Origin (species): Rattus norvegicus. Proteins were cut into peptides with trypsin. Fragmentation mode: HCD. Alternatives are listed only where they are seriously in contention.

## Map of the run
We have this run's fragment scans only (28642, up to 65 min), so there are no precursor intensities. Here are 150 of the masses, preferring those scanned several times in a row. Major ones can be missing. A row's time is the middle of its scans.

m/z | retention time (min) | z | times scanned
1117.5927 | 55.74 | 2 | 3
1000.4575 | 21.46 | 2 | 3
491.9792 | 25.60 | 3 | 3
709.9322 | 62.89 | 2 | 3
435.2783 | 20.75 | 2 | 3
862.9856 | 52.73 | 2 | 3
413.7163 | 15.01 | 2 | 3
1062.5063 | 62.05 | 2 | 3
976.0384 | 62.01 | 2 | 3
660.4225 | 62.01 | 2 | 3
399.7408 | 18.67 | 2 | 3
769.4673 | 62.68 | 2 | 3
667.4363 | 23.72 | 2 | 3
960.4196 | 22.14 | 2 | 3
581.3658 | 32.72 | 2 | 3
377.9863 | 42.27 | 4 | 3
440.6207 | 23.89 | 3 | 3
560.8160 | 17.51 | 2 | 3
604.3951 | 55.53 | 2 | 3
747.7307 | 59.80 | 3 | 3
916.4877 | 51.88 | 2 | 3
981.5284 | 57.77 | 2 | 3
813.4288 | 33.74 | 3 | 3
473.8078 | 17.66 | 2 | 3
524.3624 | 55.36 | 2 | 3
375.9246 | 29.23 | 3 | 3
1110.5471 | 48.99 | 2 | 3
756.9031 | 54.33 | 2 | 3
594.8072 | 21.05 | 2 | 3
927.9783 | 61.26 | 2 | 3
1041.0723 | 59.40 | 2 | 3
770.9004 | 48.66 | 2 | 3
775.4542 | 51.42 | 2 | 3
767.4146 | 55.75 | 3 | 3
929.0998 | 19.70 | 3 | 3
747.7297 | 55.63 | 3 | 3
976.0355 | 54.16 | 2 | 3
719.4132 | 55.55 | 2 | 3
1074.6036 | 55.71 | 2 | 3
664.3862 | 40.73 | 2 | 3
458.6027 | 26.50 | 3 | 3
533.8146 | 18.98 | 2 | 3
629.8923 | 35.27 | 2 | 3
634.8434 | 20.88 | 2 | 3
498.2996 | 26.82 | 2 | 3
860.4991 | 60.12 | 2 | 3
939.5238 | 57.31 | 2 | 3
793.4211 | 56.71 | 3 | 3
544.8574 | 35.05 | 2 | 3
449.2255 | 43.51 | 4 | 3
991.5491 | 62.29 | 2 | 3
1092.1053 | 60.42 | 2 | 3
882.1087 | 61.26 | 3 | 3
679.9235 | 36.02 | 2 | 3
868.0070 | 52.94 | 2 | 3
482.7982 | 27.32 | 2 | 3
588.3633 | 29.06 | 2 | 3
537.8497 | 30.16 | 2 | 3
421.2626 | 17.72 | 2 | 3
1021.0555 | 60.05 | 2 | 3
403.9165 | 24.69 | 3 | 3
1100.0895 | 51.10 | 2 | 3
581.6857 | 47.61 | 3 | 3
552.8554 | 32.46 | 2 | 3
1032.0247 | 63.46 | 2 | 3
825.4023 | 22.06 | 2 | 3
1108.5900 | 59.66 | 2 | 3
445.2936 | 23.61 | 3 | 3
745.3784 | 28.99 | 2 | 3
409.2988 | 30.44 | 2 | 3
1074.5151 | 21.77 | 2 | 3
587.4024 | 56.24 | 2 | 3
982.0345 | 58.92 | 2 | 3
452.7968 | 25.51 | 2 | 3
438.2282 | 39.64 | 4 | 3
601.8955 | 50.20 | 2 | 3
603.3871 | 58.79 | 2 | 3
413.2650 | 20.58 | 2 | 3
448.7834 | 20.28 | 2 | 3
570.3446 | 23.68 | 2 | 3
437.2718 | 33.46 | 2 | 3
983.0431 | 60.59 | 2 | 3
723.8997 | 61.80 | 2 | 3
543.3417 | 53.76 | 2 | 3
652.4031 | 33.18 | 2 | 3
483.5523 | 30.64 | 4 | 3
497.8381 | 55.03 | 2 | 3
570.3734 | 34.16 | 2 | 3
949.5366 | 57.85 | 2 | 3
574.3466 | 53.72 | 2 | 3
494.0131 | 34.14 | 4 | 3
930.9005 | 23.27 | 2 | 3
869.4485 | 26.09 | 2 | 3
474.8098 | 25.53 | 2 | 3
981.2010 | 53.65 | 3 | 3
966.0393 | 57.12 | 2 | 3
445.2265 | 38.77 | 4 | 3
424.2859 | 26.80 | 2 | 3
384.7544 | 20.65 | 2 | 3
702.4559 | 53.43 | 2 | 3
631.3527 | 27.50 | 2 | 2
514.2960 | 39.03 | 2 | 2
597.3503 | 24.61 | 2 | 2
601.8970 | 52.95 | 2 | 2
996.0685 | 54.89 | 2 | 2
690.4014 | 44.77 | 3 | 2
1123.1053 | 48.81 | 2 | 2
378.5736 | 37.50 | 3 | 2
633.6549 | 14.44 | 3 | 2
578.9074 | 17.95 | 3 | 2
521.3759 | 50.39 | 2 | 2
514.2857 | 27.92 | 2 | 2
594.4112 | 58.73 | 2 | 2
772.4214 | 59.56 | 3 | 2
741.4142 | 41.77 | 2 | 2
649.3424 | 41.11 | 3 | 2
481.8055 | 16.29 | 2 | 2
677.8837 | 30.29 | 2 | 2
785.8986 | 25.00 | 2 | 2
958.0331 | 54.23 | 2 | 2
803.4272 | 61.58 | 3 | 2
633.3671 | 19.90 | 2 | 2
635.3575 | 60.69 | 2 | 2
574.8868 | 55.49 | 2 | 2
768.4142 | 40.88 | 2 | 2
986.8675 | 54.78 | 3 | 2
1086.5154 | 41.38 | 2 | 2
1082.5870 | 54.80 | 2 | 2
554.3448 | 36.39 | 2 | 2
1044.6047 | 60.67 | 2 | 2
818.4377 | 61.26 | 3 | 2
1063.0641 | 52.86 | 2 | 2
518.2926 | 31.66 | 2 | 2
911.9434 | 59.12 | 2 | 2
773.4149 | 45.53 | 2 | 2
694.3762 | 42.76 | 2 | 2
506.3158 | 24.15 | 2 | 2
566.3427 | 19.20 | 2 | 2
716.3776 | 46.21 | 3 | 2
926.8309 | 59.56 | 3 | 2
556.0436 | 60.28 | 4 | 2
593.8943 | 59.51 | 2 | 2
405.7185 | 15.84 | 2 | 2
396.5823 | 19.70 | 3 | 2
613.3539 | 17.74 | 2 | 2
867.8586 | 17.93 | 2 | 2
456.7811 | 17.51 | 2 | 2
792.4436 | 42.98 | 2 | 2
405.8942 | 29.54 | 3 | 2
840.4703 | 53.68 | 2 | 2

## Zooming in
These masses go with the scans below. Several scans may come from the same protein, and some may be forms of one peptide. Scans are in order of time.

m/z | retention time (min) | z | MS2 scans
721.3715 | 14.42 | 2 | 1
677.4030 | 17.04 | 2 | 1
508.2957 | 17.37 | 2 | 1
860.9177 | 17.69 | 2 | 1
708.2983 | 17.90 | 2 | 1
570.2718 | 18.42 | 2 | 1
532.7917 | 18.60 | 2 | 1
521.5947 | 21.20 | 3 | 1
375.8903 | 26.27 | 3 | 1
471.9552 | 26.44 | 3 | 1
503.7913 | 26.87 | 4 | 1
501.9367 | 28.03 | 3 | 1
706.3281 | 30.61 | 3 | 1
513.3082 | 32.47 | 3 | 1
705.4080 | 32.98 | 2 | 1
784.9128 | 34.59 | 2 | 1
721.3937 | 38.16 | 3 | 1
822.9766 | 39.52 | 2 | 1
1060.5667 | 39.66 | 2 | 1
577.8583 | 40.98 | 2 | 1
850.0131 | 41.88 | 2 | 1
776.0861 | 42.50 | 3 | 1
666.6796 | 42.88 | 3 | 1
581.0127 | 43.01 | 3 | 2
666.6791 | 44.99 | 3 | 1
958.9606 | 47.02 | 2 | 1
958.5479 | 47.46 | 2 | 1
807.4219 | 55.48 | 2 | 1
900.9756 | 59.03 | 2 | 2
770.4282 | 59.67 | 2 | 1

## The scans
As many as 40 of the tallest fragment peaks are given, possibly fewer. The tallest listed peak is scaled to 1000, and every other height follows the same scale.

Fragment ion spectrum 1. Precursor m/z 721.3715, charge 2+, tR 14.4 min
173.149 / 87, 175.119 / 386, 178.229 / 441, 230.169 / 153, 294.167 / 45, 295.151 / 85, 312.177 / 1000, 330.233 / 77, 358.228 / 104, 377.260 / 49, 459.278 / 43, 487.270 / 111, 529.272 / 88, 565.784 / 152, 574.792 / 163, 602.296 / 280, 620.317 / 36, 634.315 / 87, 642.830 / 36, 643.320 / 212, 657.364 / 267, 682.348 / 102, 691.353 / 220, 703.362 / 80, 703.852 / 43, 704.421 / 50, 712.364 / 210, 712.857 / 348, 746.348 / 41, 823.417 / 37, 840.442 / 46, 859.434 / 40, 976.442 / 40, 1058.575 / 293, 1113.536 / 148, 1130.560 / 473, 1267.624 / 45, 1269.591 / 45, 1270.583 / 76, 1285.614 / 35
Interpretation: [TMT6plex]-QEDSGLRDHR
Estimated confidence: 99%
Protein: Lipid droplet-regulating VLDL assembly factor AUP1 (Aup1, A1L134)
Annotation:
| m/z | ion |
|---|---|
| 175.119 | y1 |
| 230.169 | whole tag |
| 294.167 | y2-H2O |
| 295.151 | y2-NH3 |
| 312.177 | y2 |
| 330.233 | a1 |
| 358.228 | b1 |
| 459.278 | a2 |
| 487.270 | b2 |
| 565.784 | b8²⁺ |
| 602.296 | b3 |
| 634.315 | b9²⁺ |
| 712.364 | prec-H2O²⁺ |
| 712.857 | prec-NH3²⁺ |
| 746.348 | b5 |
| 823.417 | y7-NH3 |
| 840.442 | y7 |
| 859.434 | b6 |
| 1113.536 | b8-NH3 |
| 1130.560 | b8 |
| 1267.624 | b9 |

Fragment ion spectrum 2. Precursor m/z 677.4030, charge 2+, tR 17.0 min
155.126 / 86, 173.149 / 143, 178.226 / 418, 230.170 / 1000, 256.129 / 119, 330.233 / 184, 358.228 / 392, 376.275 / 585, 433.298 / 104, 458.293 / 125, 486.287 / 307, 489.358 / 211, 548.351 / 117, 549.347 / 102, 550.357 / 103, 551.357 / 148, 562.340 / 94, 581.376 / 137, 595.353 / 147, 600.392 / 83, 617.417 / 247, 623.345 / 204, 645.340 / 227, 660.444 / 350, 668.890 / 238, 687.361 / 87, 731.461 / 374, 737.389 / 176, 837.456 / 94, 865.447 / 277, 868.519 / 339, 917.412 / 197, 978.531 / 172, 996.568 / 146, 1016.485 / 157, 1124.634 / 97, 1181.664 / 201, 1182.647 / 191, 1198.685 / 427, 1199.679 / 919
Interpretation: [TMT6plex]-QQHNQLK[TMT6plex]
Estimated confidence: 99%
Protein: Rab GTPase-binding effector protein 1 (Rabep1, O35550)
Annotation:
| m/z | ion |
|---|---|
| 230.170 | whole tag |
| 330.233 | a1 |
| 358.228 | b1 |
| 376.275 | y1 |
| 458.293 | a2 |
| 486.287 | b2 |
| 489.358 | y2 |
| 595.353 | a3 |
| 600.392 | y3-NH3 |
| 617.417 | y3 |
| 623.345 | b3 |
| 668.890 | prec-NH3²⁺ |
| 731.461 | y4 |
| 737.389 | b4 |
| 837.456 | a5 |
| 865.447 | b5 |
| 868.519 | y5 |
| 978.531 | b6 |

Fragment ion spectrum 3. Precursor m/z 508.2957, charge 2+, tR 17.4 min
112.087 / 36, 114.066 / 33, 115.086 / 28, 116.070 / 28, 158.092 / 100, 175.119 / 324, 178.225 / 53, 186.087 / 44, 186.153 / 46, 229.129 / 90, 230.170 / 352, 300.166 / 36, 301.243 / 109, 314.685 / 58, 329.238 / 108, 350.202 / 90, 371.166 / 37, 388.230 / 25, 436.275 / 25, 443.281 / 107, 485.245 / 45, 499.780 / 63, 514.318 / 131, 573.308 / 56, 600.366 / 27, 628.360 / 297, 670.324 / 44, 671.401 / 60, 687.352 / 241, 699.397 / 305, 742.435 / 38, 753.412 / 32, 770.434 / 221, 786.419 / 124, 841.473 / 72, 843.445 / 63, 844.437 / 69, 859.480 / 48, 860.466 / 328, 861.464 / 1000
Interpretation: [TMT6plex]-VNANAAAR
Estimated confidence: 99%
Protein: Long-chain-fatty-acid--CoA ligase ACSBG1 (Acsbg1, Q924N5)
Annotation:
| m/z | ion |
|---|---|
| 112.087 | immonium R-NH3 |
| 158.092 | y1-NH3 |
| 175.119 | y1 |
| 186.087 | internal NA |
| 229.129 | y2-NH3 |
| 230.170 | whole tag |
| 300.166 | y3-NH3 |
| 301.243 | a1 |
| 329.238 | b1 |
| 371.166 | internal NANA |
| 388.230 | y4 |
| 443.281 | b2 |
| 485.245 | y5-NH3 |
| 499.780 | prec-NH3²⁺ |
| 514.318 | b3 |
| 573.308 | y6 |
| 600.366 | a4 |
| 628.360 | b4 |
| 670.324 | y7-NH3 |
| 671.401 | a5 |
| 687.352 | y7 |
| 699.397 | b5 |
| 742.435 | a6 |
| 753.412 | b6-NH3 |
| 770.434 | b6 |
| 841.473 | b7 |

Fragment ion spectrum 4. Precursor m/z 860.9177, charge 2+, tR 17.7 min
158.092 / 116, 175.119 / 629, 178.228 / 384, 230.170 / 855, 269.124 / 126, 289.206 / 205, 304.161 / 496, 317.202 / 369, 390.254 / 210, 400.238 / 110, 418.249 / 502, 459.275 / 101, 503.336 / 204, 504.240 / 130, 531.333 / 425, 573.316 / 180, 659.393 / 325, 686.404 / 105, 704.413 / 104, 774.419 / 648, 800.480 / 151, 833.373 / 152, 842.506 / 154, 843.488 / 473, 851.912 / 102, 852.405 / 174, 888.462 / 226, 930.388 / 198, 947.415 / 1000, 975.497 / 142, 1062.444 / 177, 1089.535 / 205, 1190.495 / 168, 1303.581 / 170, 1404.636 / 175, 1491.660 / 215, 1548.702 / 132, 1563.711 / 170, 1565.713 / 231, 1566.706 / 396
Interpretation: [TMT6plex]-STLQDNSNQAEER
Estimated confidence: 99%
Protein: Centrosomal protein kizuna (Kiz, A0ABK0LQZ5)
Annotation:
| m/z | ion |
|---|---|
| 158.092 | y1-NH3 |
| 175.119 | y1 |
| 230.170 | whole tag |
| 289.206 | a1 |
| 304.161 | y2 |
| 317.202 | b1 |
| 390.254 | a2 |
| 400.238 | b2-H2O |
| 418.249 | b2 |
| 503.336 | a3 |
| 504.240 | y4 |
| 531.333 | b3 |
| 659.393 | b4 |
| 774.419 | b5 |
| 833.373 | y7 |
| 851.912 | prec-H2O²⁺ |
| 852.405 | prec-NH3²⁺ |
| 888.462 | b6 |
| 930.388 | y8-NH3 |
| 947.415 | y8 |
| 975.497 | b7 |
| 1062.444 | y9 |
| 1089.535 | b8 |
| 1190.495 | y10 |
| 1303.581 | y11 |
| 1404.636 | y12 |

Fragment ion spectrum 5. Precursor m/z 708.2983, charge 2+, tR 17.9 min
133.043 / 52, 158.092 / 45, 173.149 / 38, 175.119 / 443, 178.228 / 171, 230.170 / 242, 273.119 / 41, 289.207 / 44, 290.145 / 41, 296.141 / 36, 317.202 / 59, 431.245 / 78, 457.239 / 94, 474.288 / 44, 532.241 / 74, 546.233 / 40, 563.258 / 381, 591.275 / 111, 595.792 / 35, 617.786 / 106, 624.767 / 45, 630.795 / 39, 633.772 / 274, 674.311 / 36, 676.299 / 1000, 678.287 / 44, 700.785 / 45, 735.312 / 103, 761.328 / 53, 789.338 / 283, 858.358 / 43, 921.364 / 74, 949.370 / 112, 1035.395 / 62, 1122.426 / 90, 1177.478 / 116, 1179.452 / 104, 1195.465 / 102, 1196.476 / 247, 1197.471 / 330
Interpretation: [TMT6plex]-SNC[Carbamidomethyl]M[Oxidation]DC[Carbamidomethyl]LDR
Estimated confidence: 99%
Protein: Phosphatidylinositol-3-phosphatase SAC1 (Sacm1l, Q9ES21)
Annotation:
| m/z | ion |
|---|---|
| 133.043 | immonium C(cam) |
| 158.092 | y1-NH3 |
| 175.119 | y1 |
| 230.170 | whole tag |
| 273.119 | y2-NH3 |
| 289.207 | a1 |
| 290.145 | y2 |
| 317.202 | b1 |
| 431.245 | b2 |
| 546.233 | y4-NH3 |
| 563.258 | y4 |
| 591.275 | b3 |
| 674.311 | b4-CH4SO |
| 676.299 | prec-CH4SO²⁺ |
| 678.287 | y5 |
| 761.328 | y6-CH4SO |
| 789.338 | b5-CH4SO |
| 949.370 | b6-CH4SO |
| 1035.395 | y8-CH4SO |
| 1177.478 | b8-CH4SO |

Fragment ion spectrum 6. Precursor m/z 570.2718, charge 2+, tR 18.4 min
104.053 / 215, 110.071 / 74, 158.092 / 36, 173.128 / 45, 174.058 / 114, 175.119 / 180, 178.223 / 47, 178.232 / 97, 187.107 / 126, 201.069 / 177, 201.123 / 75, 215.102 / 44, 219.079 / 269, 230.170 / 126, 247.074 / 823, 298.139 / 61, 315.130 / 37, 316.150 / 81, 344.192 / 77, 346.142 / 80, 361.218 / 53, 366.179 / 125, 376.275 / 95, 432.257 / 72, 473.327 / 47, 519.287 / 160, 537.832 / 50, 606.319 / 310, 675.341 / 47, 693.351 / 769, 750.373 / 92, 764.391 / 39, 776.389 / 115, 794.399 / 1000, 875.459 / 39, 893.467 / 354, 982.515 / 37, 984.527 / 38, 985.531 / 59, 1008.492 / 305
Interpretation: MDVTSSSASVR
Estimated confidence: 99%
Protein: Aldo-keto reductase family 7 member A3 (Akr7a3, P38918)
Annotation:
| m/z | ion |
|---|---|
| 104.053 | immonium M |
| 158.092 | y1-NH3 |
| 173.128 | internal VT-CO |
| 175.119 | y1 |
| 187.107 | internal SV |
| 201.123 | internal VT |
| 215.102 | internal DV |
| 219.079 | a2 |
| 247.074 | b2 |
| 298.139 | internal DVT-H2O |
| 316.150 | internal DVT |
| 344.192 | y3-NH3 |
| 346.142 | b3 |
| 361.218 | y3 |
| 432.257 | y4 |
| 519.287 | y5 |
| 606.319 | y6 |
| 675.341 | y7-H2O |
| 693.351 | y7 |
| 776.389 | y8-H2O |
| 794.399 | y8 |
| 875.459 | y9-H2O |
| 893.467 | y9 |
| 1008.492 | y10 |

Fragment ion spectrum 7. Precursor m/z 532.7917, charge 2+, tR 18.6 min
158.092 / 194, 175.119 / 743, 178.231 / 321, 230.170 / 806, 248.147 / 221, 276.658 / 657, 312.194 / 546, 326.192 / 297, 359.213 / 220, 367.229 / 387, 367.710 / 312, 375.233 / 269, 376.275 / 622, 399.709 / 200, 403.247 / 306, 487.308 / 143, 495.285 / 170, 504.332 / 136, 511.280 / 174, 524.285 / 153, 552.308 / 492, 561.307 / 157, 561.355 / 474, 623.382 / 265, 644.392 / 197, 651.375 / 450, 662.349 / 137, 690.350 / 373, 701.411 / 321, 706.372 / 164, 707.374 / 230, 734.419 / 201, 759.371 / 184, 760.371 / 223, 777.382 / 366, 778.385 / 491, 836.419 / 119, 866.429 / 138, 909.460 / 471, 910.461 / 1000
Interpretation: [TMT6plex]-ETTESIR
Estimated confidence: 95%
Protein: DNA polymerase delta interacting protein 2 (Poldip2, A0A8I6A984)
Annotation:
| m/z | ion |
|---|---|
| 158.092 | y1-NH3 |
| 175.119 | y1 |
| 230.170 | whole tag |
| 359.213 | b1 |
| 375.233 | y3 |
| 561.307 | b3 |
| 690.350 | b4 |
| 706.372 | y6 |
| 759.371 | b5-H2O |
| 777.382 | b5 |

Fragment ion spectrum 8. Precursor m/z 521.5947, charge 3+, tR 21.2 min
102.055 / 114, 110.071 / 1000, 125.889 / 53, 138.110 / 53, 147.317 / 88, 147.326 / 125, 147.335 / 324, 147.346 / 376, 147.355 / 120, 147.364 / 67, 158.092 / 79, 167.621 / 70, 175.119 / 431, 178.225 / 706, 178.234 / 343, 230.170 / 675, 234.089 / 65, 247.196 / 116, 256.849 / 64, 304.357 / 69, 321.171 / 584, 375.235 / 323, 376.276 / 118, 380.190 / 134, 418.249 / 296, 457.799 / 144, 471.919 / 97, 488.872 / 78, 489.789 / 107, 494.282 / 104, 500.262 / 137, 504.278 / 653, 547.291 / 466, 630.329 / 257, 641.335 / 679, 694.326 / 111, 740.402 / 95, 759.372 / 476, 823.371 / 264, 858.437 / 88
Interpretation: [TMT6plex]-STEM[Oxidation]EVHELSR
Estimated confidence: 99%
Protein: Phosphatase and actin regulator 1 (Phactr1, P62024)
Annotation:
| m/z | ion |
|---|---|
| 102.055 | immonium E |
| 110.071 | immonium H |
| 158.092 | y1-NH3 |
| 175.119 | y1 |
| 230.170 | whole tag |
| 321.171 | y5²⁺ |
| 375.235 | y3 |
| 380.190 | internal HEL |
| 418.249 | b2 |
| 500.262 | prec-CH4SO³⁺ |
| 504.278 | y4 |
| 547.291 | b3 |
| 630.329 | b4-CH4SO |
| 641.335 | y5 |
| 694.326 | b4 |
| 740.402 | y6 |
| 759.372 | b5-CH4SO |
| 823.371 | b5 |
| 858.437 | b6-CH4SO |

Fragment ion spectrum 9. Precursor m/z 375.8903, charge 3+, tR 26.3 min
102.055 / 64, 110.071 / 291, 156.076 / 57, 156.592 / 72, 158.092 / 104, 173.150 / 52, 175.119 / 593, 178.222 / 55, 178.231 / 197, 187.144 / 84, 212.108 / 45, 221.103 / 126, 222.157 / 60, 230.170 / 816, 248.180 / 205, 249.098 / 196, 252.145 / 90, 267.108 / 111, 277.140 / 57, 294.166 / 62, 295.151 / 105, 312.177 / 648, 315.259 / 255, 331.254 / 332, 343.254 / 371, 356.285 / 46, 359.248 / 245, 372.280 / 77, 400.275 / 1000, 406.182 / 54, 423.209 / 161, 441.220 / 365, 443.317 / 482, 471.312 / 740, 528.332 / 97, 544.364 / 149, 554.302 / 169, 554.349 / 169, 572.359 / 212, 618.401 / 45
Interpretation: [TMT6plex]-LGATLEHR
Estimated confidence: 99%
Protein: Thiamine-triphosphatase (Thtpa, Q8CGV7)
Annotation:
| m/z | ion |
|---|---|
| 102.055 | immonium E |
| 110.071 | immonium H |
| 156.592 | y2²⁺ |
| 158.092 | y1-NH3 |
| 175.119 | y1 |
| 212.108 | y3-H2O²⁺ |
| 230.170 | whole tag |
| 249.098 | internal EH-H2O |
| 267.108 | internal EH |
| 294.166 | y2-H2O |
| 295.151 | y2-NH3 |
| 312.177 | y2 |
| 315.259 | a1 |
| 343.254 | b1 |
| 372.280 | a2 |
| 400.275 | b2 |
| 423.209 | y3-H2O |
| 441.220 | y3 |
| 443.317 | a3 |
| 471.312 | b3 |
| 544.364 | a4 |
| 554.302 | y4 |
| 554.349 | b4-H2O |
| 572.359 | b4 |

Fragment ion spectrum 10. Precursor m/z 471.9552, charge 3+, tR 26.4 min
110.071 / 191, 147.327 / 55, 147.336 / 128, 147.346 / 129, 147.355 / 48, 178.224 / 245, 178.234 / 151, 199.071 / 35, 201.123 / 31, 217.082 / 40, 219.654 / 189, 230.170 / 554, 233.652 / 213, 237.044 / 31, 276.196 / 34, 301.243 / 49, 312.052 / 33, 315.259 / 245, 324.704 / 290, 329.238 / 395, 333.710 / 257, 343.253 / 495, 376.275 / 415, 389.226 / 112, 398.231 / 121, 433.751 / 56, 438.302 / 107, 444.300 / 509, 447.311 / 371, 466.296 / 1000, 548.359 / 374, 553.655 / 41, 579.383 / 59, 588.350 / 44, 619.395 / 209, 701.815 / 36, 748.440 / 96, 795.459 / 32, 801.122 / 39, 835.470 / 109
Interpretation: [TMT6plex]-VHISEATAK[TMT6plex]
Estimated confidence: 99%
Protein: Adenylate cyclase type 9 (Adcy9, M0R5U4)
Annotation:
| m/z | ion |
|---|---|
| 110.071 | immonium H |
| 199.071 | internal SE-H2O |
| 201.123 | internal IS |
| 217.082 | internal SE |
| 230.170 | whole tag |
| 233.652 | b2²⁺ |
| 301.243 | a1 |
| 324.704 | b4-H2O²⁺ |
| 329.238 | b1 |
| 333.710 | b4²⁺ |
| 376.275 | y1 |
| 389.226 | b5-H2O²⁺ |
| 398.231 | b5²⁺ |
| 433.751 | b6²⁺ |
| 438.302 | a2 |
| 447.311 | y2 |
| 466.296 | b2 |
| 548.359 | y3 |
| 579.383 | b3 |
| 619.395 | y4 |
| 748.440 | y5 |
| 795.459 | b5 |
| 835.470 | y6 |

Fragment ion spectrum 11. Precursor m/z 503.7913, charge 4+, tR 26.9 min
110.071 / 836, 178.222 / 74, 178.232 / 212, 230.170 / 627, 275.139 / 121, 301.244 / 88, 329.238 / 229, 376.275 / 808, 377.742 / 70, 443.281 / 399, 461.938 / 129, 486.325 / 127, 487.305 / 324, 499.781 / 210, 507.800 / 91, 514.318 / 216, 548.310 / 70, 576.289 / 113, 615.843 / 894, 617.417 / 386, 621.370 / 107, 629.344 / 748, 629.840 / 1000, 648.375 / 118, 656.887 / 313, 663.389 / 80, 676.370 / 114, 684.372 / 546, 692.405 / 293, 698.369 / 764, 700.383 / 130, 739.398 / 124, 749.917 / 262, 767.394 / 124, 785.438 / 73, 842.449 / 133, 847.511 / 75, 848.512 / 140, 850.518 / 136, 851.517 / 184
Compared with scan 3, this peptide measures about 996.56 Da heavier. Shared peaks include scan 3's b1, b2 and b3.
Interpretation: [TMT6plex]-VNAN[Deamidated]AAARPYHIQK[TMT6plex]
Estimated confidence: 99%
Protein: Long-chain-fatty-acid--CoA ligase ACSBG1 (Acsbg1, Q924N5)
Annotation:
| m/z | ion |
|---|---|
| 110.071 | immonium H |
| 230.170 | whole tag |
| 301.244 | a1 |
| 329.238 | b1 |
| 376.275 | y1 |
| 377.742 | y4²⁺ |
| 443.281 | b2 |
| 461.938 | y10³⁺ |
| 486.325 | a3 |
| 487.305 | y2-NH3 |
| 499.781 | b8²⁺ |
| 507.800 | y6²⁺ |
| 514.318 | b3 |
| 548.310 | b9²⁺ |
| 617.417 | y3 |
| 621.370 | y8²⁺ |
| 629.344 | b4 |
| 629.840 | b10²⁺ |
| 648.375 | y9-NH3²⁺ |
| 656.887 | y9²⁺ |
| 692.405 | y10²⁺ |
| 698.369 | b11²⁺ |
| 700.383 | b5 |
| 749.917 | y11²⁺ |
| 785.438 | y12²⁺ |
| 842.449 | b7 |

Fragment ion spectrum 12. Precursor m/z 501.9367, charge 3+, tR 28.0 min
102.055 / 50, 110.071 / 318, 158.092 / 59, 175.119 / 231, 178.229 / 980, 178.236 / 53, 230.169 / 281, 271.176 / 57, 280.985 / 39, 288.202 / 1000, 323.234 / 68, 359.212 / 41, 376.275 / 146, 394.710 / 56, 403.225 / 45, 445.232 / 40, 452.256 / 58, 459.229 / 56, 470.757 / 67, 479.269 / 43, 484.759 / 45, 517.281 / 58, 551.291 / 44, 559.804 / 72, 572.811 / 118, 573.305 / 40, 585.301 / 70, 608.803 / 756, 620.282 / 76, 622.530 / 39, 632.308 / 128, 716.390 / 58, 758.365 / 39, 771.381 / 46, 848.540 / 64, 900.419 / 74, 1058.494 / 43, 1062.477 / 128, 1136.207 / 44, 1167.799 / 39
Interpretation: [TMT6plex]-ESADREIADLR
Estimated confidence: 99%
Protein: Rab GTPase-binding effector protein 1 (Rabep1, O35550)
Annotation:
| m/z | ion |
|---|---|
| 102.055 | immonium E |
| 158.092 | y1-NH3 |
| 175.119 | y1 |
| 230.169 | whole tag |
| 271.176 | y2-NH3 |
| 288.202 | y2 |
| 359.212 | b1 |
| 394.710 | b5²⁺ |
| 403.225 | y3 |
| 459.229 | b6²⁺ |
| 517.281 | b3 |
| 551.291 | b8²⁺ |
| 608.803 | b9²⁺ |
| 632.308 | b4 |
| 716.390 | y6 |
| 771.381 | b5-NH3 |
| 900.419 | b6-NH3 |

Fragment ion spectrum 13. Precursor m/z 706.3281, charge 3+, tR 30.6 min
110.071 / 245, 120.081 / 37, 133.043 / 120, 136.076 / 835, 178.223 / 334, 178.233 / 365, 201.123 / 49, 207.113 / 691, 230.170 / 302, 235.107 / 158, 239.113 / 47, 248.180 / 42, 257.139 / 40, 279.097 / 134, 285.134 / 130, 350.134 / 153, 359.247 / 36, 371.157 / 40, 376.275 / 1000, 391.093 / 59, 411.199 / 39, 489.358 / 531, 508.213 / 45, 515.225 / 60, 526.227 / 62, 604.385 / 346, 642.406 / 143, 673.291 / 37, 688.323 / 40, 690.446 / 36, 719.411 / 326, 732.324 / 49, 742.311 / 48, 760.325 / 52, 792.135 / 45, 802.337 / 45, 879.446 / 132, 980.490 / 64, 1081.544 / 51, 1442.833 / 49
Interpretation: AYDATTHFETTC[Carbamidomethyl]DDIK[TMT6plex]
Estimated confidence: 99%
Protein: Rab GDP dissociation inhibitor beta (Gdi2, P50399)
Annotation:
| m/z | ion |
|---|---|
| 110.071 | immonium H |
| 120.081 | immonium F |
| 133.043 | immonium C(cam) |
| 136.076 | immonium Y |
| 207.113 | a2 |
| 230.170 | whole tag |
| 235.107 | b2 |
| 239.113 | internal TH |
| 257.139 | internal HF-CO |
| 279.097 | internal YD |
| 285.134 | internal HF |
| 350.134 | b3 |
| 359.247 | y1-NH3 |
| 376.275 | y1 |
| 391.093 | internal C[Carbamidomethyl]DD |
| 411.199 | internal ATTH |
| 489.358 | y2 |
| 515.225 | internal THFE |
| 604.385 | y3 |
| 719.411 | y4 |
| 732.324 | a7 |
| 742.311 | b7-H2O |
| 760.325 | b7 |
| 879.446 | y5 |
| 980.490 | y6 |
| 1081.544 | y7 |

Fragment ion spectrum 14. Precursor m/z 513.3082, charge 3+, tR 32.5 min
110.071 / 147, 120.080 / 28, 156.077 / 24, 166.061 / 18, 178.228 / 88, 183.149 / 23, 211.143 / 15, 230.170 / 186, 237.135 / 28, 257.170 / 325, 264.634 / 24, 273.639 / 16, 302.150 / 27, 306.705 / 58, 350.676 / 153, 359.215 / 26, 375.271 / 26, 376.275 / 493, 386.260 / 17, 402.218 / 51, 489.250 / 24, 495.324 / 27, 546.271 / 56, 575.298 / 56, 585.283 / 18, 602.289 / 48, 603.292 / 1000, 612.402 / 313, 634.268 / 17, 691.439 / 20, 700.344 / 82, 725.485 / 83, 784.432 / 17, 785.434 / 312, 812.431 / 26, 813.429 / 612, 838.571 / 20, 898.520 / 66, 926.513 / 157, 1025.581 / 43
Interpretation: [TMT6plex]-GDSGGPLIVHK[TMT6plex]
Estimated confidence: 99%
Protein: Complement C2 (Q7TP05)
Annotation:
| m/z | ion |
|---|---|
| 110.071 | immonium H |
| 183.149 | internal PL-CO |
| 211.143 | internal PL |
| 230.170 | whole tag |
| 237.135 | internal VH |
| 257.170 | y2²⁺ |
| 306.705 | y3²⁺ |
| 376.275 | y1 |
| 402.218 | b2 |
| 489.250 | b3 |
| 495.324 | y2-H2O |
| 546.271 | b4 |
| 575.298 | a5 |
| 585.283 | b5-H2O |
| 603.292 | b5 |
| 612.402 | y3 |
| 700.344 | b6 |
| 725.485 | y4 |
| 785.434 | a7 |
| 813.429 | b7 |
| 838.571 | y5 |
| 898.520 | a8 |
| 926.513 | b8 |
| 1025.581 | b9 |

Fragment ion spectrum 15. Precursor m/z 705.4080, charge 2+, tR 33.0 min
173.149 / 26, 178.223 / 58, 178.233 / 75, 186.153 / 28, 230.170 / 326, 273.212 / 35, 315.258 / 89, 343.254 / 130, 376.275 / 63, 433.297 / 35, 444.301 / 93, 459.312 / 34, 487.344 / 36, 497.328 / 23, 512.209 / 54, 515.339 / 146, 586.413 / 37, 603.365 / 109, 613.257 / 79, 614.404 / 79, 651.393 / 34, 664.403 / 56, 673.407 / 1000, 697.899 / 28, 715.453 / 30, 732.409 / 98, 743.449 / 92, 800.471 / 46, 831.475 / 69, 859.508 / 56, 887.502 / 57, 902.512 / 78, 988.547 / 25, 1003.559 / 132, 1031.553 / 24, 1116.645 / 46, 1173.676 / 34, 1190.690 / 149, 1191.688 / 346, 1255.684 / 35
Interpretation: [TMT6plex]-LTAVEGSM[Oxidation]K[TMT6plex]
Estimated confidence: 99%
Protein: Enhancer of mRNA-decapping protein 4 (Edc4, Q3ZAV8)
Annotation:
| m/z | ion |
|---|---|
| 230.170 | whole tag |
| 315.258 | a1 |
| 343.254 | b1 |
| 376.275 | y1 |
| 444.301 | b2 |
| 459.312 | y2-CH4SO |
| 487.344 | a3 |
| 497.328 | b3-H2O |
| 515.339 | b3 |
| 586.413 | a4 |
| 603.365 | y4-CH4SO |
| 614.404 | b4 |
| 673.407 | prec-CH4SO²⁺ |
| 715.453 | a5 |
| 732.409 | y5-CH4SO |
| 743.449 | b5 |
| 800.471 | b6 |
| 831.475 | y6-CH4SO |
| 859.508 | a7 |
| 887.502 | b7 |
| 902.512 | y7-CH4SO |
| 1003.559 | y8-CH4SO |

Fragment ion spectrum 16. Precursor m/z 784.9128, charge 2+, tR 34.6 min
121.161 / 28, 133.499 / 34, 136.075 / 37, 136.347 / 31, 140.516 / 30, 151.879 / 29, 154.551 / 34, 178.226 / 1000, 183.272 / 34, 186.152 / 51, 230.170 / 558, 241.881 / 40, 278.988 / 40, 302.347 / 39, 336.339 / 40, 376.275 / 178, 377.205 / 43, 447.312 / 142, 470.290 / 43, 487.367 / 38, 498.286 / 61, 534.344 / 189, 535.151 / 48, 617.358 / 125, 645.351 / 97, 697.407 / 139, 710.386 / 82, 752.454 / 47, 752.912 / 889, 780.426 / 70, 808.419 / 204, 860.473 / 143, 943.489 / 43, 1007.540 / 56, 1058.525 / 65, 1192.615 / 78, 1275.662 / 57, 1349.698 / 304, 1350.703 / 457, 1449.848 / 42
Interpretation: [TMT6plex]-M[Oxidation]GQFYYSAK[TMT6plex]
Estimated confidence: 99%
Protein: Intraflagellar transport protein 56 (Ift56, Q5U2N8)
Annotation:
| m/z | ion |
|---|---|
| 136.075 | immonium Y |
| 230.170 | whole tag |
| 376.275 | y1 |
| 377.205 | b1 |
| 447.312 | y2 |
| 498.286 | b3-CH4SO |
| 534.344 | y3 |
| 645.351 | b4-CH4SO |
| 697.407 | y4 |
| 752.912 | prec-CH4SO²⁺ |
| 808.419 | b5-CH4SO |
| 860.473 | y5 |
| 1007.540 | y6 |
| 1192.615 | y8 |

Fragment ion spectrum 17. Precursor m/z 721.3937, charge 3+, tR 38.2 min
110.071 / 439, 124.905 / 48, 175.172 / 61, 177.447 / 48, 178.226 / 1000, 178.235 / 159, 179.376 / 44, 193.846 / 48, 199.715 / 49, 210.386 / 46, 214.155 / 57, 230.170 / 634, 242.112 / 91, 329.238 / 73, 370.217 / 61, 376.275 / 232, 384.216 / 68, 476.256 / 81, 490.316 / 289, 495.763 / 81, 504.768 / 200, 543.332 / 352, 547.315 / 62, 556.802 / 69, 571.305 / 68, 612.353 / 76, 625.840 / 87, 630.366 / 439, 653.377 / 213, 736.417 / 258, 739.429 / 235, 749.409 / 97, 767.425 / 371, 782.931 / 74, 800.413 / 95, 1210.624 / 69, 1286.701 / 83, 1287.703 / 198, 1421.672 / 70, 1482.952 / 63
Interpretation: [TMT6plex]-VVDSHPSGLQLM[Oxidation]YNK[TMT6plex]
Estimated confidence: 99%
Protein: Conserved oligomeric Golgi complex subunit 2 (Cog2, A6KJ08)
Annotation:
| m/z | ion |
|---|---|
| 110.071 | immonium H |
| 230.170 | whole tag |
| 242.112 | internal PSG |
| 329.238 | b1 |
| 376.275 | y1 |
| 384.216 | b5²⁺ |
| 476.256 | b7²⁺ |
| 490.316 | y2 |
| 495.763 | b8-H2O²⁺ |
| 504.768 | b8²⁺ |
| 543.332 | b3 |
| 612.353 | b4-H2O |
| 630.366 | b4 |
| 653.377 | y3 |
| 736.417 | y4-CH4SO |
| 739.429 | a5 |
| 749.409 | b5-H2O |
| 767.425 | b5 |
| 800.413 | y4 |

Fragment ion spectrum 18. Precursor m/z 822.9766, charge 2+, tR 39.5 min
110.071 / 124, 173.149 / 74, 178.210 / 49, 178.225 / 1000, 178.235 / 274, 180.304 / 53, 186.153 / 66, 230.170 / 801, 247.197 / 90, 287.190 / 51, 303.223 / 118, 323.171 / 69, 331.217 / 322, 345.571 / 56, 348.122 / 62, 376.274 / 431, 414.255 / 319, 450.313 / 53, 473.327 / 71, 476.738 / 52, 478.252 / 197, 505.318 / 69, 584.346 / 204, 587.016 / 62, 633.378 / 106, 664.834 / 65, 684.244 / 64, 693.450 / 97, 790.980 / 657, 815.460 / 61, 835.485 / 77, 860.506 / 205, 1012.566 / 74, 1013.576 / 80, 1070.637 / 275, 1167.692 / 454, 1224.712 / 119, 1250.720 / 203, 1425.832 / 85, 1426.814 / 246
Interpretation: [TMT6plex]-TM[Oxidation]PPINLQEK[TMT6plex]
Estimated confidence: 99%
Protein: Enhancer of mRNA-decapping protein 4 (Edc4, Q3ZAV8)
Annotation:
| m/z | ion |
|---|---|
| 230.170 | whole tag |
| 303.223 | a1 |
| 331.217 | b1 |
| 376.274 | y1 |
| 414.255 | b2-CH4SO |
| 478.252 | b2 |
| 505.318 | y2 |
| 584.346 | y8²⁺ |
| 633.378 | y3 |
| 835.485 | b6-CH4SO |
| 860.506 | y5 |
| 1012.566 | b7 |
| 1013.576 | b7 13C |
| 1070.637 | y7 |
| 1167.692 | y8 |
| 1250.720 | y9-CH4SO |

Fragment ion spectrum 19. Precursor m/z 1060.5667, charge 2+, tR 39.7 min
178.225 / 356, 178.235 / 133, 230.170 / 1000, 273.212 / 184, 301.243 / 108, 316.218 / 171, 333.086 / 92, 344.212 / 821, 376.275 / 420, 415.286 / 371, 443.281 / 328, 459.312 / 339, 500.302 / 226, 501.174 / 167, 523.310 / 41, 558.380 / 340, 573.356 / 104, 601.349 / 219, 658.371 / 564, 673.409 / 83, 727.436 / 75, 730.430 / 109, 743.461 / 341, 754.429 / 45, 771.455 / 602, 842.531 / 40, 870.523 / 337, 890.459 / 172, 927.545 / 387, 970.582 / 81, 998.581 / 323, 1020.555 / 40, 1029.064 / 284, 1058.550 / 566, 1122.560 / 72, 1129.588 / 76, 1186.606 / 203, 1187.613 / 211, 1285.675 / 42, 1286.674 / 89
Interpretation: [TMT6plex]-NVGTGLVGAPAC[Carbamidomethyl]GDVM[Oxidation]K[TMT6plex]
Estimated confidence: 99%
Protein: Iron-sulfur cluster assembly enzyme ISCU (Iscu, F6T7V8)
Annotation:
| m/z | ion |
|---|---|
| 230.170 | whole tag |
| 316.218 | a1 |
| 333.086 | internal C[Carbamidomethyl]GD |
| 344.212 | b1 |
| 376.275 | y1 |
| 415.286 | a2 |
| 443.281 | b2 |
| 459.312 | y2-CH4SO |
| 500.302 | b3 |
| 501.174 | internal PAC[Carbamidomethyl]GD |
| 523.310 | y2 |
| 558.380 | y3-CH4SO |
| 573.356 | a4 |
| 601.349 | b4 |
| 658.371 | b5 |
| 673.409 | y4-CH4SO |
| 730.430 | y5-CH4SO |
| 743.461 | a6 |
| 754.429 | b6-NH3 |
| 771.455 | b6 |
| 842.531 | a7 |
| 870.523 | b7 |
| 890.459 | y6-CH4SO |
| 927.545 | b8 |
| 970.582 | a9 |
| 998.581 | b9 |
| 1058.550 | y8-CH4SO |
| 1129.588 | y9-CH4SO |
| 1186.606 | y10-CH4SO |
| 1187.613 | y10-CH4SO 13C |
| 1285.675 | y11-CH4SO |

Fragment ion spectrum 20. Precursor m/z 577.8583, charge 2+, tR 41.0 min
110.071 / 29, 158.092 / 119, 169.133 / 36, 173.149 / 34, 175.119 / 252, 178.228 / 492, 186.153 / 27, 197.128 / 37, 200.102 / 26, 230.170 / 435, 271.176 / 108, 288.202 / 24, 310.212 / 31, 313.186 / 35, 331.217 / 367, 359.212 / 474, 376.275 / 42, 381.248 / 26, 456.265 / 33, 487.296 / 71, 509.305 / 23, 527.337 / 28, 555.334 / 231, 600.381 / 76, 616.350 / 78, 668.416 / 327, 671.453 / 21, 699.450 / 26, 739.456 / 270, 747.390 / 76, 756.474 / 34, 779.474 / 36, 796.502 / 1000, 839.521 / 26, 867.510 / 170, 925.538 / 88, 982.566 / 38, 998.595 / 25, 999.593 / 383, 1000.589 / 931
Interpretation: [TMT6plex]-EPVLAQLR
Estimated confidence: 99%
Protein: Enhancer of mRNA-decapping protein 4 (Edc4, Q3ZAV8)
Annotation:
| m/z | ion |
|---|---|
| 158.092 | y1-NH3 |
| 169.133 | internal PV-CO |
| 175.119 | y1 |
| 197.128 | internal PV |
| 200.102 | internal AQ |
| 230.170 | whole tag |
| 271.176 | y2-NH3 |
| 288.202 | y2 |
| 310.212 | internal PVL |
| 313.186 | internal LAQ |
| 331.217 | a1 |
| 359.212 | b1 |
| 381.248 | internal PVLA |
| 456.265 | b2 |
| 487.296 | y4 |
| 509.305 | internal PVLAQ |
| 527.337 | a3 |
| 555.334 | b3 |
| 600.381 | y5 |
| 668.416 | b4 |
| 699.450 | y6 |
| 739.456 | b5 |
| 779.474 | y7-NH3 |
| 796.502 | y7 |
| 839.521 | a6 |
| 867.510 | b6 |

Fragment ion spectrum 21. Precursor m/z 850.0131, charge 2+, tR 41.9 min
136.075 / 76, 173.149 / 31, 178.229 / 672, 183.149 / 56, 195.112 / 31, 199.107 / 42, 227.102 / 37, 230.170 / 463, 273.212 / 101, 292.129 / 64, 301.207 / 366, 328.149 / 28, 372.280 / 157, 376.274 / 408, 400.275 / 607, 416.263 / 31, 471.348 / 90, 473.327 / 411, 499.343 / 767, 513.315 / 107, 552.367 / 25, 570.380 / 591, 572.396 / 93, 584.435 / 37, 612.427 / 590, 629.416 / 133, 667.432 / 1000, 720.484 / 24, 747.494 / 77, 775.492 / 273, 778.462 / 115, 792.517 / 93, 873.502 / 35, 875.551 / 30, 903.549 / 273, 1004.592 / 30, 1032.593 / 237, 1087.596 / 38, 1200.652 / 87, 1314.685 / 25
Interpretation: [TMT6plex]-AVVIYQEPPPK[TMT6plex]
Estimated confidence: 99%
Protein: Long-chain-fatty-acid--CoA ligase ACSBG1 (Acsbg1, Q924N5)
Annotation:
| m/z | ion |
|---|---|
| 136.075 | immonium Y |
| 195.112 | internal PP |
| 199.107 | internal EP-CO |
| 227.102 | internal EP |
| 230.170 | whole tag |
| 273.212 | a1 |
| 292.129 | internal YQ |
| 301.207 | b1 |
| 372.280 | a2 |
| 376.274 | y1 |
| 400.275 | b2 |
| 471.348 | a3 |
| 473.327 | y2 |
| 499.343 | b3 |
| 552.367 | y3-H2O |
| 570.380 | y3 |
| 584.435 | a4 |
| 612.427 | b4 |
| 667.432 | y4 |
| 747.494 | a5 |
| 775.492 | b5 |
| 778.462 | y5-H2O |
| 875.551 | a6 |
| 903.549 | b6 |
| 1004.592 | a7 |
| 1032.593 | b7 |
| 1087.596 | y7 |

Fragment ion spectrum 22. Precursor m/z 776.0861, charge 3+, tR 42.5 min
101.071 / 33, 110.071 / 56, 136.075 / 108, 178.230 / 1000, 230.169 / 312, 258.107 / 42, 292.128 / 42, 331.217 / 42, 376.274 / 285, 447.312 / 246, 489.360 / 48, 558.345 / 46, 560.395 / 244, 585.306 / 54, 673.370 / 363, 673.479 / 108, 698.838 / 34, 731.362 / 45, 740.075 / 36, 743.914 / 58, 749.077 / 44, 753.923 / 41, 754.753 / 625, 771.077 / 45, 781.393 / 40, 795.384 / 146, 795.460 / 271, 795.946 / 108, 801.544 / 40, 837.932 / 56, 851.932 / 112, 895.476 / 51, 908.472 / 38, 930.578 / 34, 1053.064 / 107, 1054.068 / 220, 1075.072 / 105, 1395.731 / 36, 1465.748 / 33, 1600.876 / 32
Interpretation: [TMT6plex]-TLNDM[Oxidation]RQEYEQLIAK[TMT6plex]
Estimated confidence: 99%
Protein: Keratin, type I cytoskeletal 9 (KRT9, P35527, Homo sapiens) (or a close relative), a common contaminant
Annotation:
| m/z | ion |
|---|---|
| 101.071 | immonium Q |
| 136.075 | immonium Y |
| 230.169 | whole tag |
| 331.217 | b1 |
| 376.274 | y1 |
| 447.312 | y2 |
| 558.345 | b3 |
| 560.395 | y3 |
| 673.370 | b4 |
| 673.479 | y4 |
| 698.838 | b9²⁺ |
| 753.923 | y10²⁺ |
| 754.753 | prec-CH4SO³⁺ |
| 801.544 | y5 |
| 930.578 | y6 |

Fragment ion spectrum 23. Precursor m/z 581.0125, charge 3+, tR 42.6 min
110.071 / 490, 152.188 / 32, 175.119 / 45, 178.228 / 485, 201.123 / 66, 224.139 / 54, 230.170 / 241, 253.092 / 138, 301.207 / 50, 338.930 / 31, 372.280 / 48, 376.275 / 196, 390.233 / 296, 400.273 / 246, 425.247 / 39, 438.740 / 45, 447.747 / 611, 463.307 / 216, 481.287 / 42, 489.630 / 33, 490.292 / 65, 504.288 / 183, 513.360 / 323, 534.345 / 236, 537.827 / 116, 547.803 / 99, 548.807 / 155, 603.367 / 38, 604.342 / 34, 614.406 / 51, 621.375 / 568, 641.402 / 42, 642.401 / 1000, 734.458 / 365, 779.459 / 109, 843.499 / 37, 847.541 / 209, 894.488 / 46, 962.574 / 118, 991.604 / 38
Interpretation: [TMT6plex]-AVIEHN[Deamidated]LLSASK[TMT6plex]
Estimated confidence: 99%
Protein: COP9 signalosome complex subunit 4 (Cops4, Q68FS2)
Annotation:
| m/z | ion |
|---|---|
| 110.071 | immonium H |
| 201.123 | internal LS |
| 230.170 | whole tag |
| 253.092 | internal HN[Deamidated] |
| 301.207 | b1 |
| 372.280 | a2 |
| 376.275 | y1 |
| 390.233 | b5²⁺ |
| 400.273 | b2 |
| 438.740 | b6-H2O²⁺ |
| 447.747 | b6²⁺ |
| 463.307 | y2 |
| 504.288 | b7²⁺ |
| 513.360 | b3 |
| 534.345 | y3 |
| 603.367 | y4-H2O |
| 604.342 | b9²⁺ |
| 614.406 | a4 |
| 621.375 | y4 |
| 642.401 | b4 |
| 734.458 | y5 |
| 779.459 | b5 |
| 847.541 | y6 |
| 894.488 | b6 |
| 962.574 | y7 |

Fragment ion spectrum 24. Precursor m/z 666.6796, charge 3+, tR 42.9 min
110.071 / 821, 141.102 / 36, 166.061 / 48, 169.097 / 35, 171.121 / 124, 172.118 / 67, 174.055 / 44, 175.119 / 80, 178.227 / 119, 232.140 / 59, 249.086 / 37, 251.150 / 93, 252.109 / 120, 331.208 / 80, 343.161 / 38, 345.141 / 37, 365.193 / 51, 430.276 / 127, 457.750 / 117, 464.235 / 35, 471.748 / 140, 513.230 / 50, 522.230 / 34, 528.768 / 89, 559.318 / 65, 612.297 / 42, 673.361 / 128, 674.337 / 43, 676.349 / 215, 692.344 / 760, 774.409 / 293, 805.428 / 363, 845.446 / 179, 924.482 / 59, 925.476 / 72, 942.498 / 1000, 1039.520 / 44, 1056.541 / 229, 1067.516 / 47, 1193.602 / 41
Interpretation: no reliable match

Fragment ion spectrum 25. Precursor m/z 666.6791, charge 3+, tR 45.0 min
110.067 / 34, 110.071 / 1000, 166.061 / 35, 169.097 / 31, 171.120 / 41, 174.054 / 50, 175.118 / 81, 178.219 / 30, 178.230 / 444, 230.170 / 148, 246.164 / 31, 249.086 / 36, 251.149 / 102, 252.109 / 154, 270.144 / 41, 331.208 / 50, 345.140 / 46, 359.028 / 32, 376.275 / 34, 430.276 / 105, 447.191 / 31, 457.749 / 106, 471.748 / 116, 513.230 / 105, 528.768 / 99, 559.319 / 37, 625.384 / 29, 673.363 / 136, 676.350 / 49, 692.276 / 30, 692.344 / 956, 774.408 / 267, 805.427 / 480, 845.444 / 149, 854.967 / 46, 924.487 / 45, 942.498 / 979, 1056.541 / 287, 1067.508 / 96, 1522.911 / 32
Interpretation: none found

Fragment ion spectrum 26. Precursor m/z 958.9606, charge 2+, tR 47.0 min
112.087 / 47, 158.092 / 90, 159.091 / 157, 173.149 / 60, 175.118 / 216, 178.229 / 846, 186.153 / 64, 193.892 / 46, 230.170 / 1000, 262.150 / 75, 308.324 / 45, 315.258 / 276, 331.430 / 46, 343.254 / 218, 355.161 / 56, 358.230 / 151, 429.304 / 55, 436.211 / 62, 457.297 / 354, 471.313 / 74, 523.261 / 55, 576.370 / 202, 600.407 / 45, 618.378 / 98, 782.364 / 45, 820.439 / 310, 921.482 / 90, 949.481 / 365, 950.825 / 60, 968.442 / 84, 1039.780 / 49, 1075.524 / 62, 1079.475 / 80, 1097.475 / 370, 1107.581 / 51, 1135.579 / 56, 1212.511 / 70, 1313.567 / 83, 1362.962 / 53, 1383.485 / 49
Interpretation: [TMT6plex]-LNFTDEWSSTASSSR
Estimated confidence: 99%
Protein: DDB1- and CUL4-associated factor 6 (Dcaf6, A0A8I5ZQH9)
Annotation:
| m/z | ion |
|---|---|
| 112.087 | immonium R-NH3 |
| 158.092 | y1-NH3 |
| 159.091 | immonium W |
| 175.118 | y1 |
| 230.170 | whole tag |
| 262.150 | y2 |
| 315.258 | a1 |
| 343.254 | b1 |
| 429.304 | a2 |
| 436.211 | y4 |
| 457.297 | b2 |
| 576.370 | a3 |
| 782.364 | y8 |
| 820.439 | b5 |
| 921.482 | a6 |
| 949.481 | b6 |
| 968.442 | y9 |
| 1079.475 | y10-H2O |
| 1097.475 | y10 |
| 1212.511 | y11 |
| 1313.567 | y12 |

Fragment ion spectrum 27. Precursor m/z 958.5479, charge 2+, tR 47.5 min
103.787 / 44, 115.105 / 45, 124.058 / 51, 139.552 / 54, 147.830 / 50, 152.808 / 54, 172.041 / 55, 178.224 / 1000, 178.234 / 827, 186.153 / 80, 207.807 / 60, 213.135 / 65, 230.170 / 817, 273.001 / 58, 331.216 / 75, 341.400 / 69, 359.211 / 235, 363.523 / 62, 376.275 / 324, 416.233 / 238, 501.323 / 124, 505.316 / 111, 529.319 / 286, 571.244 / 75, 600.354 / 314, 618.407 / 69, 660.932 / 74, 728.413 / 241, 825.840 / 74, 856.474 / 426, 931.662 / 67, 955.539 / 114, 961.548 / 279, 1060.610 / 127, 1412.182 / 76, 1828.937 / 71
Interpretation: [TMT6plex]-EGLAQQVQQSLEK[TMT6plex]
Estimated confidence: 99%
Protein: Protein phosphatase 1 regulatory subunit 21 (Ppp1r21, F1LYZ8)
Annotation:
| m/z | ion |
|---|---|
| 230.170 | whole tag |
| 331.216 | a1 |
| 359.211 | b1 |
| 376.275 | y1 |
| 416.233 | b2 |
| 501.323 | a3 |
| 505.316 | y2 |
| 529.319 | b3 |
| 600.354 | b4 |
| 618.407 | y3 |
| 728.413 | b5 |
| 856.474 | b6 |
| 955.539 | b7 |
| 961.548 | y6 |
| 1060.610 | y7 |

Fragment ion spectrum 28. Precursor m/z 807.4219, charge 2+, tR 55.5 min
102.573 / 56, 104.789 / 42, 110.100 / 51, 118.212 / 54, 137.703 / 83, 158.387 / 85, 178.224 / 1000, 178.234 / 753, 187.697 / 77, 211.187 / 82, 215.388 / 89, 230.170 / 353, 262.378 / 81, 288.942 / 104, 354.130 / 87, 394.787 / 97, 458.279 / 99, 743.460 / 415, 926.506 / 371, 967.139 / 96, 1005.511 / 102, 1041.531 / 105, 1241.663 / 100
Interpretation: [TMT6plex]-LDDDGFLYITGR
Estimated confidence: 90%
Protein: Long-chain-fatty-acid--CoA ligase ACSBG1 (Acsbg1, Q924N5)
Annotation:
| m/z | ion |
|---|---|
| 230.170 | whole tag |
| 458.279 | b2 |
| 926.506 | y8 |
| 1005.511 | b7 |
| 1041.531 | y9 |

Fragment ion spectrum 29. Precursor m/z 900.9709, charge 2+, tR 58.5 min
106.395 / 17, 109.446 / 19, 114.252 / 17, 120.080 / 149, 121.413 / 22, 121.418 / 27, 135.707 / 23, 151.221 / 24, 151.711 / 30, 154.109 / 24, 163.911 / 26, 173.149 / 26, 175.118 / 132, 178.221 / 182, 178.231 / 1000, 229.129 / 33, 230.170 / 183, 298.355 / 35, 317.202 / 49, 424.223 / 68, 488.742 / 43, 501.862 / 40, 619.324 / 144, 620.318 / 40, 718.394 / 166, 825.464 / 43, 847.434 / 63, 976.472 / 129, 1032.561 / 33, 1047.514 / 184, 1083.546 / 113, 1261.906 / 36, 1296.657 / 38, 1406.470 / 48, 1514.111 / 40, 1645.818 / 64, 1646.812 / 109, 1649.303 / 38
Interpretation: [TMT6plex]-SSTNVEEAFFTLAR
Estimated confidence: 99%
Protein: Ras-related protein Rab-8B (Rab8b, P70550)
Annotation:
| m/z | ion |
|---|---|
| 120.080 | immonium F |
| 175.118 | y1 |
| 229.129 | y2-NH3 |
| 230.170 | whole tag |
| 317.202 | b1 |
| 619.324 | b4 |
| 718.394 | b5 |
| 825.464 | y7 |
| 847.434 | b6 |
| 976.472 | b7 |
| 1047.514 | b8 |
| 1083.546 | y9 |
| 1296.657 | y11 |

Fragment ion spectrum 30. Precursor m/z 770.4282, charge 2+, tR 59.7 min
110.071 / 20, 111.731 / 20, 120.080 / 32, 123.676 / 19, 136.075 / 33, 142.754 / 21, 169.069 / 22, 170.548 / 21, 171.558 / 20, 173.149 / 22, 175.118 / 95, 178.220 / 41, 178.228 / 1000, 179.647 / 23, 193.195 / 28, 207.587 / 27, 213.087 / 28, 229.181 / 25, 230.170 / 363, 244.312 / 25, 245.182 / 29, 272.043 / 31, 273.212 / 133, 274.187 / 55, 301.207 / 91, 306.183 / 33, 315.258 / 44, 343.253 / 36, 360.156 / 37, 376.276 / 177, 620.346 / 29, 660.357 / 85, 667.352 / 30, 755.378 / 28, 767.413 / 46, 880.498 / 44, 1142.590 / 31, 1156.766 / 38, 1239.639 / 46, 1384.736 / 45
Interpretation: no confident match

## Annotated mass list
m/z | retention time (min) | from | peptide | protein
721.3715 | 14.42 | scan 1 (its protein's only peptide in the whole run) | [TMT6plex]-QEDSGLRDHR | Aup1 (rests on one peptide)
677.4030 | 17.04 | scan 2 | [TMT6plex]-QQHNQLK[TMT6plex] | Rabep1
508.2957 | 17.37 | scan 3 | [TMT6plex]-VNANAAAR | Acsbg1
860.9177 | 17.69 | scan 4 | [TMT6plex]-STLQDNSNQAEER | Kiz
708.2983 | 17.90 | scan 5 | [TMT6plex]-SNC[Carbamidomethyl]M[Oxidation]DC[Carbamidomethyl]LDR | Sacm1l
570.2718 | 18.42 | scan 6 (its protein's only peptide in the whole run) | MDVTSSSASVR | Akr7a3 (rests on one peptide)
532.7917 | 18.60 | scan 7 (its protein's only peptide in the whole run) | [TMT6plex]-ETTESIR | Poldip2 (rests on one peptide)
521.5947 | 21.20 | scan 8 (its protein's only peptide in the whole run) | [TMT6plex]-STEM[Oxidation]EVHELSR | Phactr1 (rests on one peptide)
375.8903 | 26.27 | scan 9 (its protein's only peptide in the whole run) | [TMT6plex]-LGATLEHR | Thtpa (rests on one peptide)
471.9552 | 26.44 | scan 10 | [TMT6plex]-VHISEATAK[TMT6plex] | Adcy9
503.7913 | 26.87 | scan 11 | [TMT6plex]-VNAN[Deamidated]AAARPYHIQK[TMT6plex] | Acsbg1
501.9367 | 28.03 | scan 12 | [TMT6plex]-ESADREIADLR | Rabep1
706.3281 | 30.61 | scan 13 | AYDATTHFETTC[Carbamidomethyl]DDIK[TMT6plex] | Gdi2
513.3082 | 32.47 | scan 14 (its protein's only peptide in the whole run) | [TMT6plex]-GDSGGPLIVHK[TMT6plex] | Complement C2 (Q7TP05) (rests on one peptide)
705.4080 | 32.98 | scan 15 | [TMT6plex]-LTAVEGSM[Oxidation]K[TMT6plex] | Edc4
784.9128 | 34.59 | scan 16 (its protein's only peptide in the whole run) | [TMT6plex]-M[Oxidation]GQFYYSAK[TMT6plex] | Ift56 (rests on one peptide)
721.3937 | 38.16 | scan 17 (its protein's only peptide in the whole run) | [TMT6plex]-VVDSHPSGLQLM[Oxidation]YNK[TMT6plex] | Cog2 (rests on one peptide)
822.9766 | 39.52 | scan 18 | [TMT6plex]-TM[Oxidation]PPINLQEK[TMT6plex] | Edc4
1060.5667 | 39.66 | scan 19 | [TMT6plex]-NVGTGLVGAPAC[Carbamidomethyl]GDVM[Oxidation]K[TMT6plex] | Iscu
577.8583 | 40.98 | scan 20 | [TMT6plex]-EPVLAQLR | Edc4
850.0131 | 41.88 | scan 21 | [TMT6plex]-AVVIYQEPPPK[TMT6plex] | Acsbg1
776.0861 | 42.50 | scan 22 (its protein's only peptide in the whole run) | [TMT6plex]-TLNDM[Oxidation]RQEYEQLIAK[TMT6plex] | KRT9 of Homo sapiens (or a close relative), a contaminant (rests on one peptide)
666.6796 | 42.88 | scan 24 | unknown | -
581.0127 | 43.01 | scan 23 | [TMT6plex]-AVIEHN[Deamidated]LLSASK[TMT6plex] | Cops4
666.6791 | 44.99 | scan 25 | unknown | -
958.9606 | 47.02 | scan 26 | [TMT6plex]-LNFTDEWSSTASSSR | Dcaf6
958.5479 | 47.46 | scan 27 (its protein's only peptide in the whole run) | [TMT6plex]-EGLAQQVQQSLEK[TMT6plex] | Ppp1r21 (rests on one peptide)
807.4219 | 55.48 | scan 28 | [TMT6plex]-LDDDGFLYITGR | Acsbg1
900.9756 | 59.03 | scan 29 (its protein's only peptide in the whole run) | [TMT6plex]-SSTNVEEAFFTLAR | Rab8b (rests on one peptide)
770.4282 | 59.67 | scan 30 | unknown | -

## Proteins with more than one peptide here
- Scans 2 and 12: 2 peptides of Rab GTPase-binding effector protein 1 (Rabep1, O35550). These scans cover residues 148-158 and 271-277 of its 862 residues.
- Scans 3, 11, 21 and 28: 4 peptides of Long-chain-fatty-acid--CoA ligase ACSBG1 (Acsbg1, Q924N5). These scans cover residues 228-238, 551-562 and 665-678 of its 721 residues.
- Scans 15, 18 and 20: 3 peptides of Enhancer of mRNA-decapping protein 4 (Edc4, Q3ZAV8). These scans cover residues 68-77, 1080-1088 and 1174-1181 of its 1407 residues.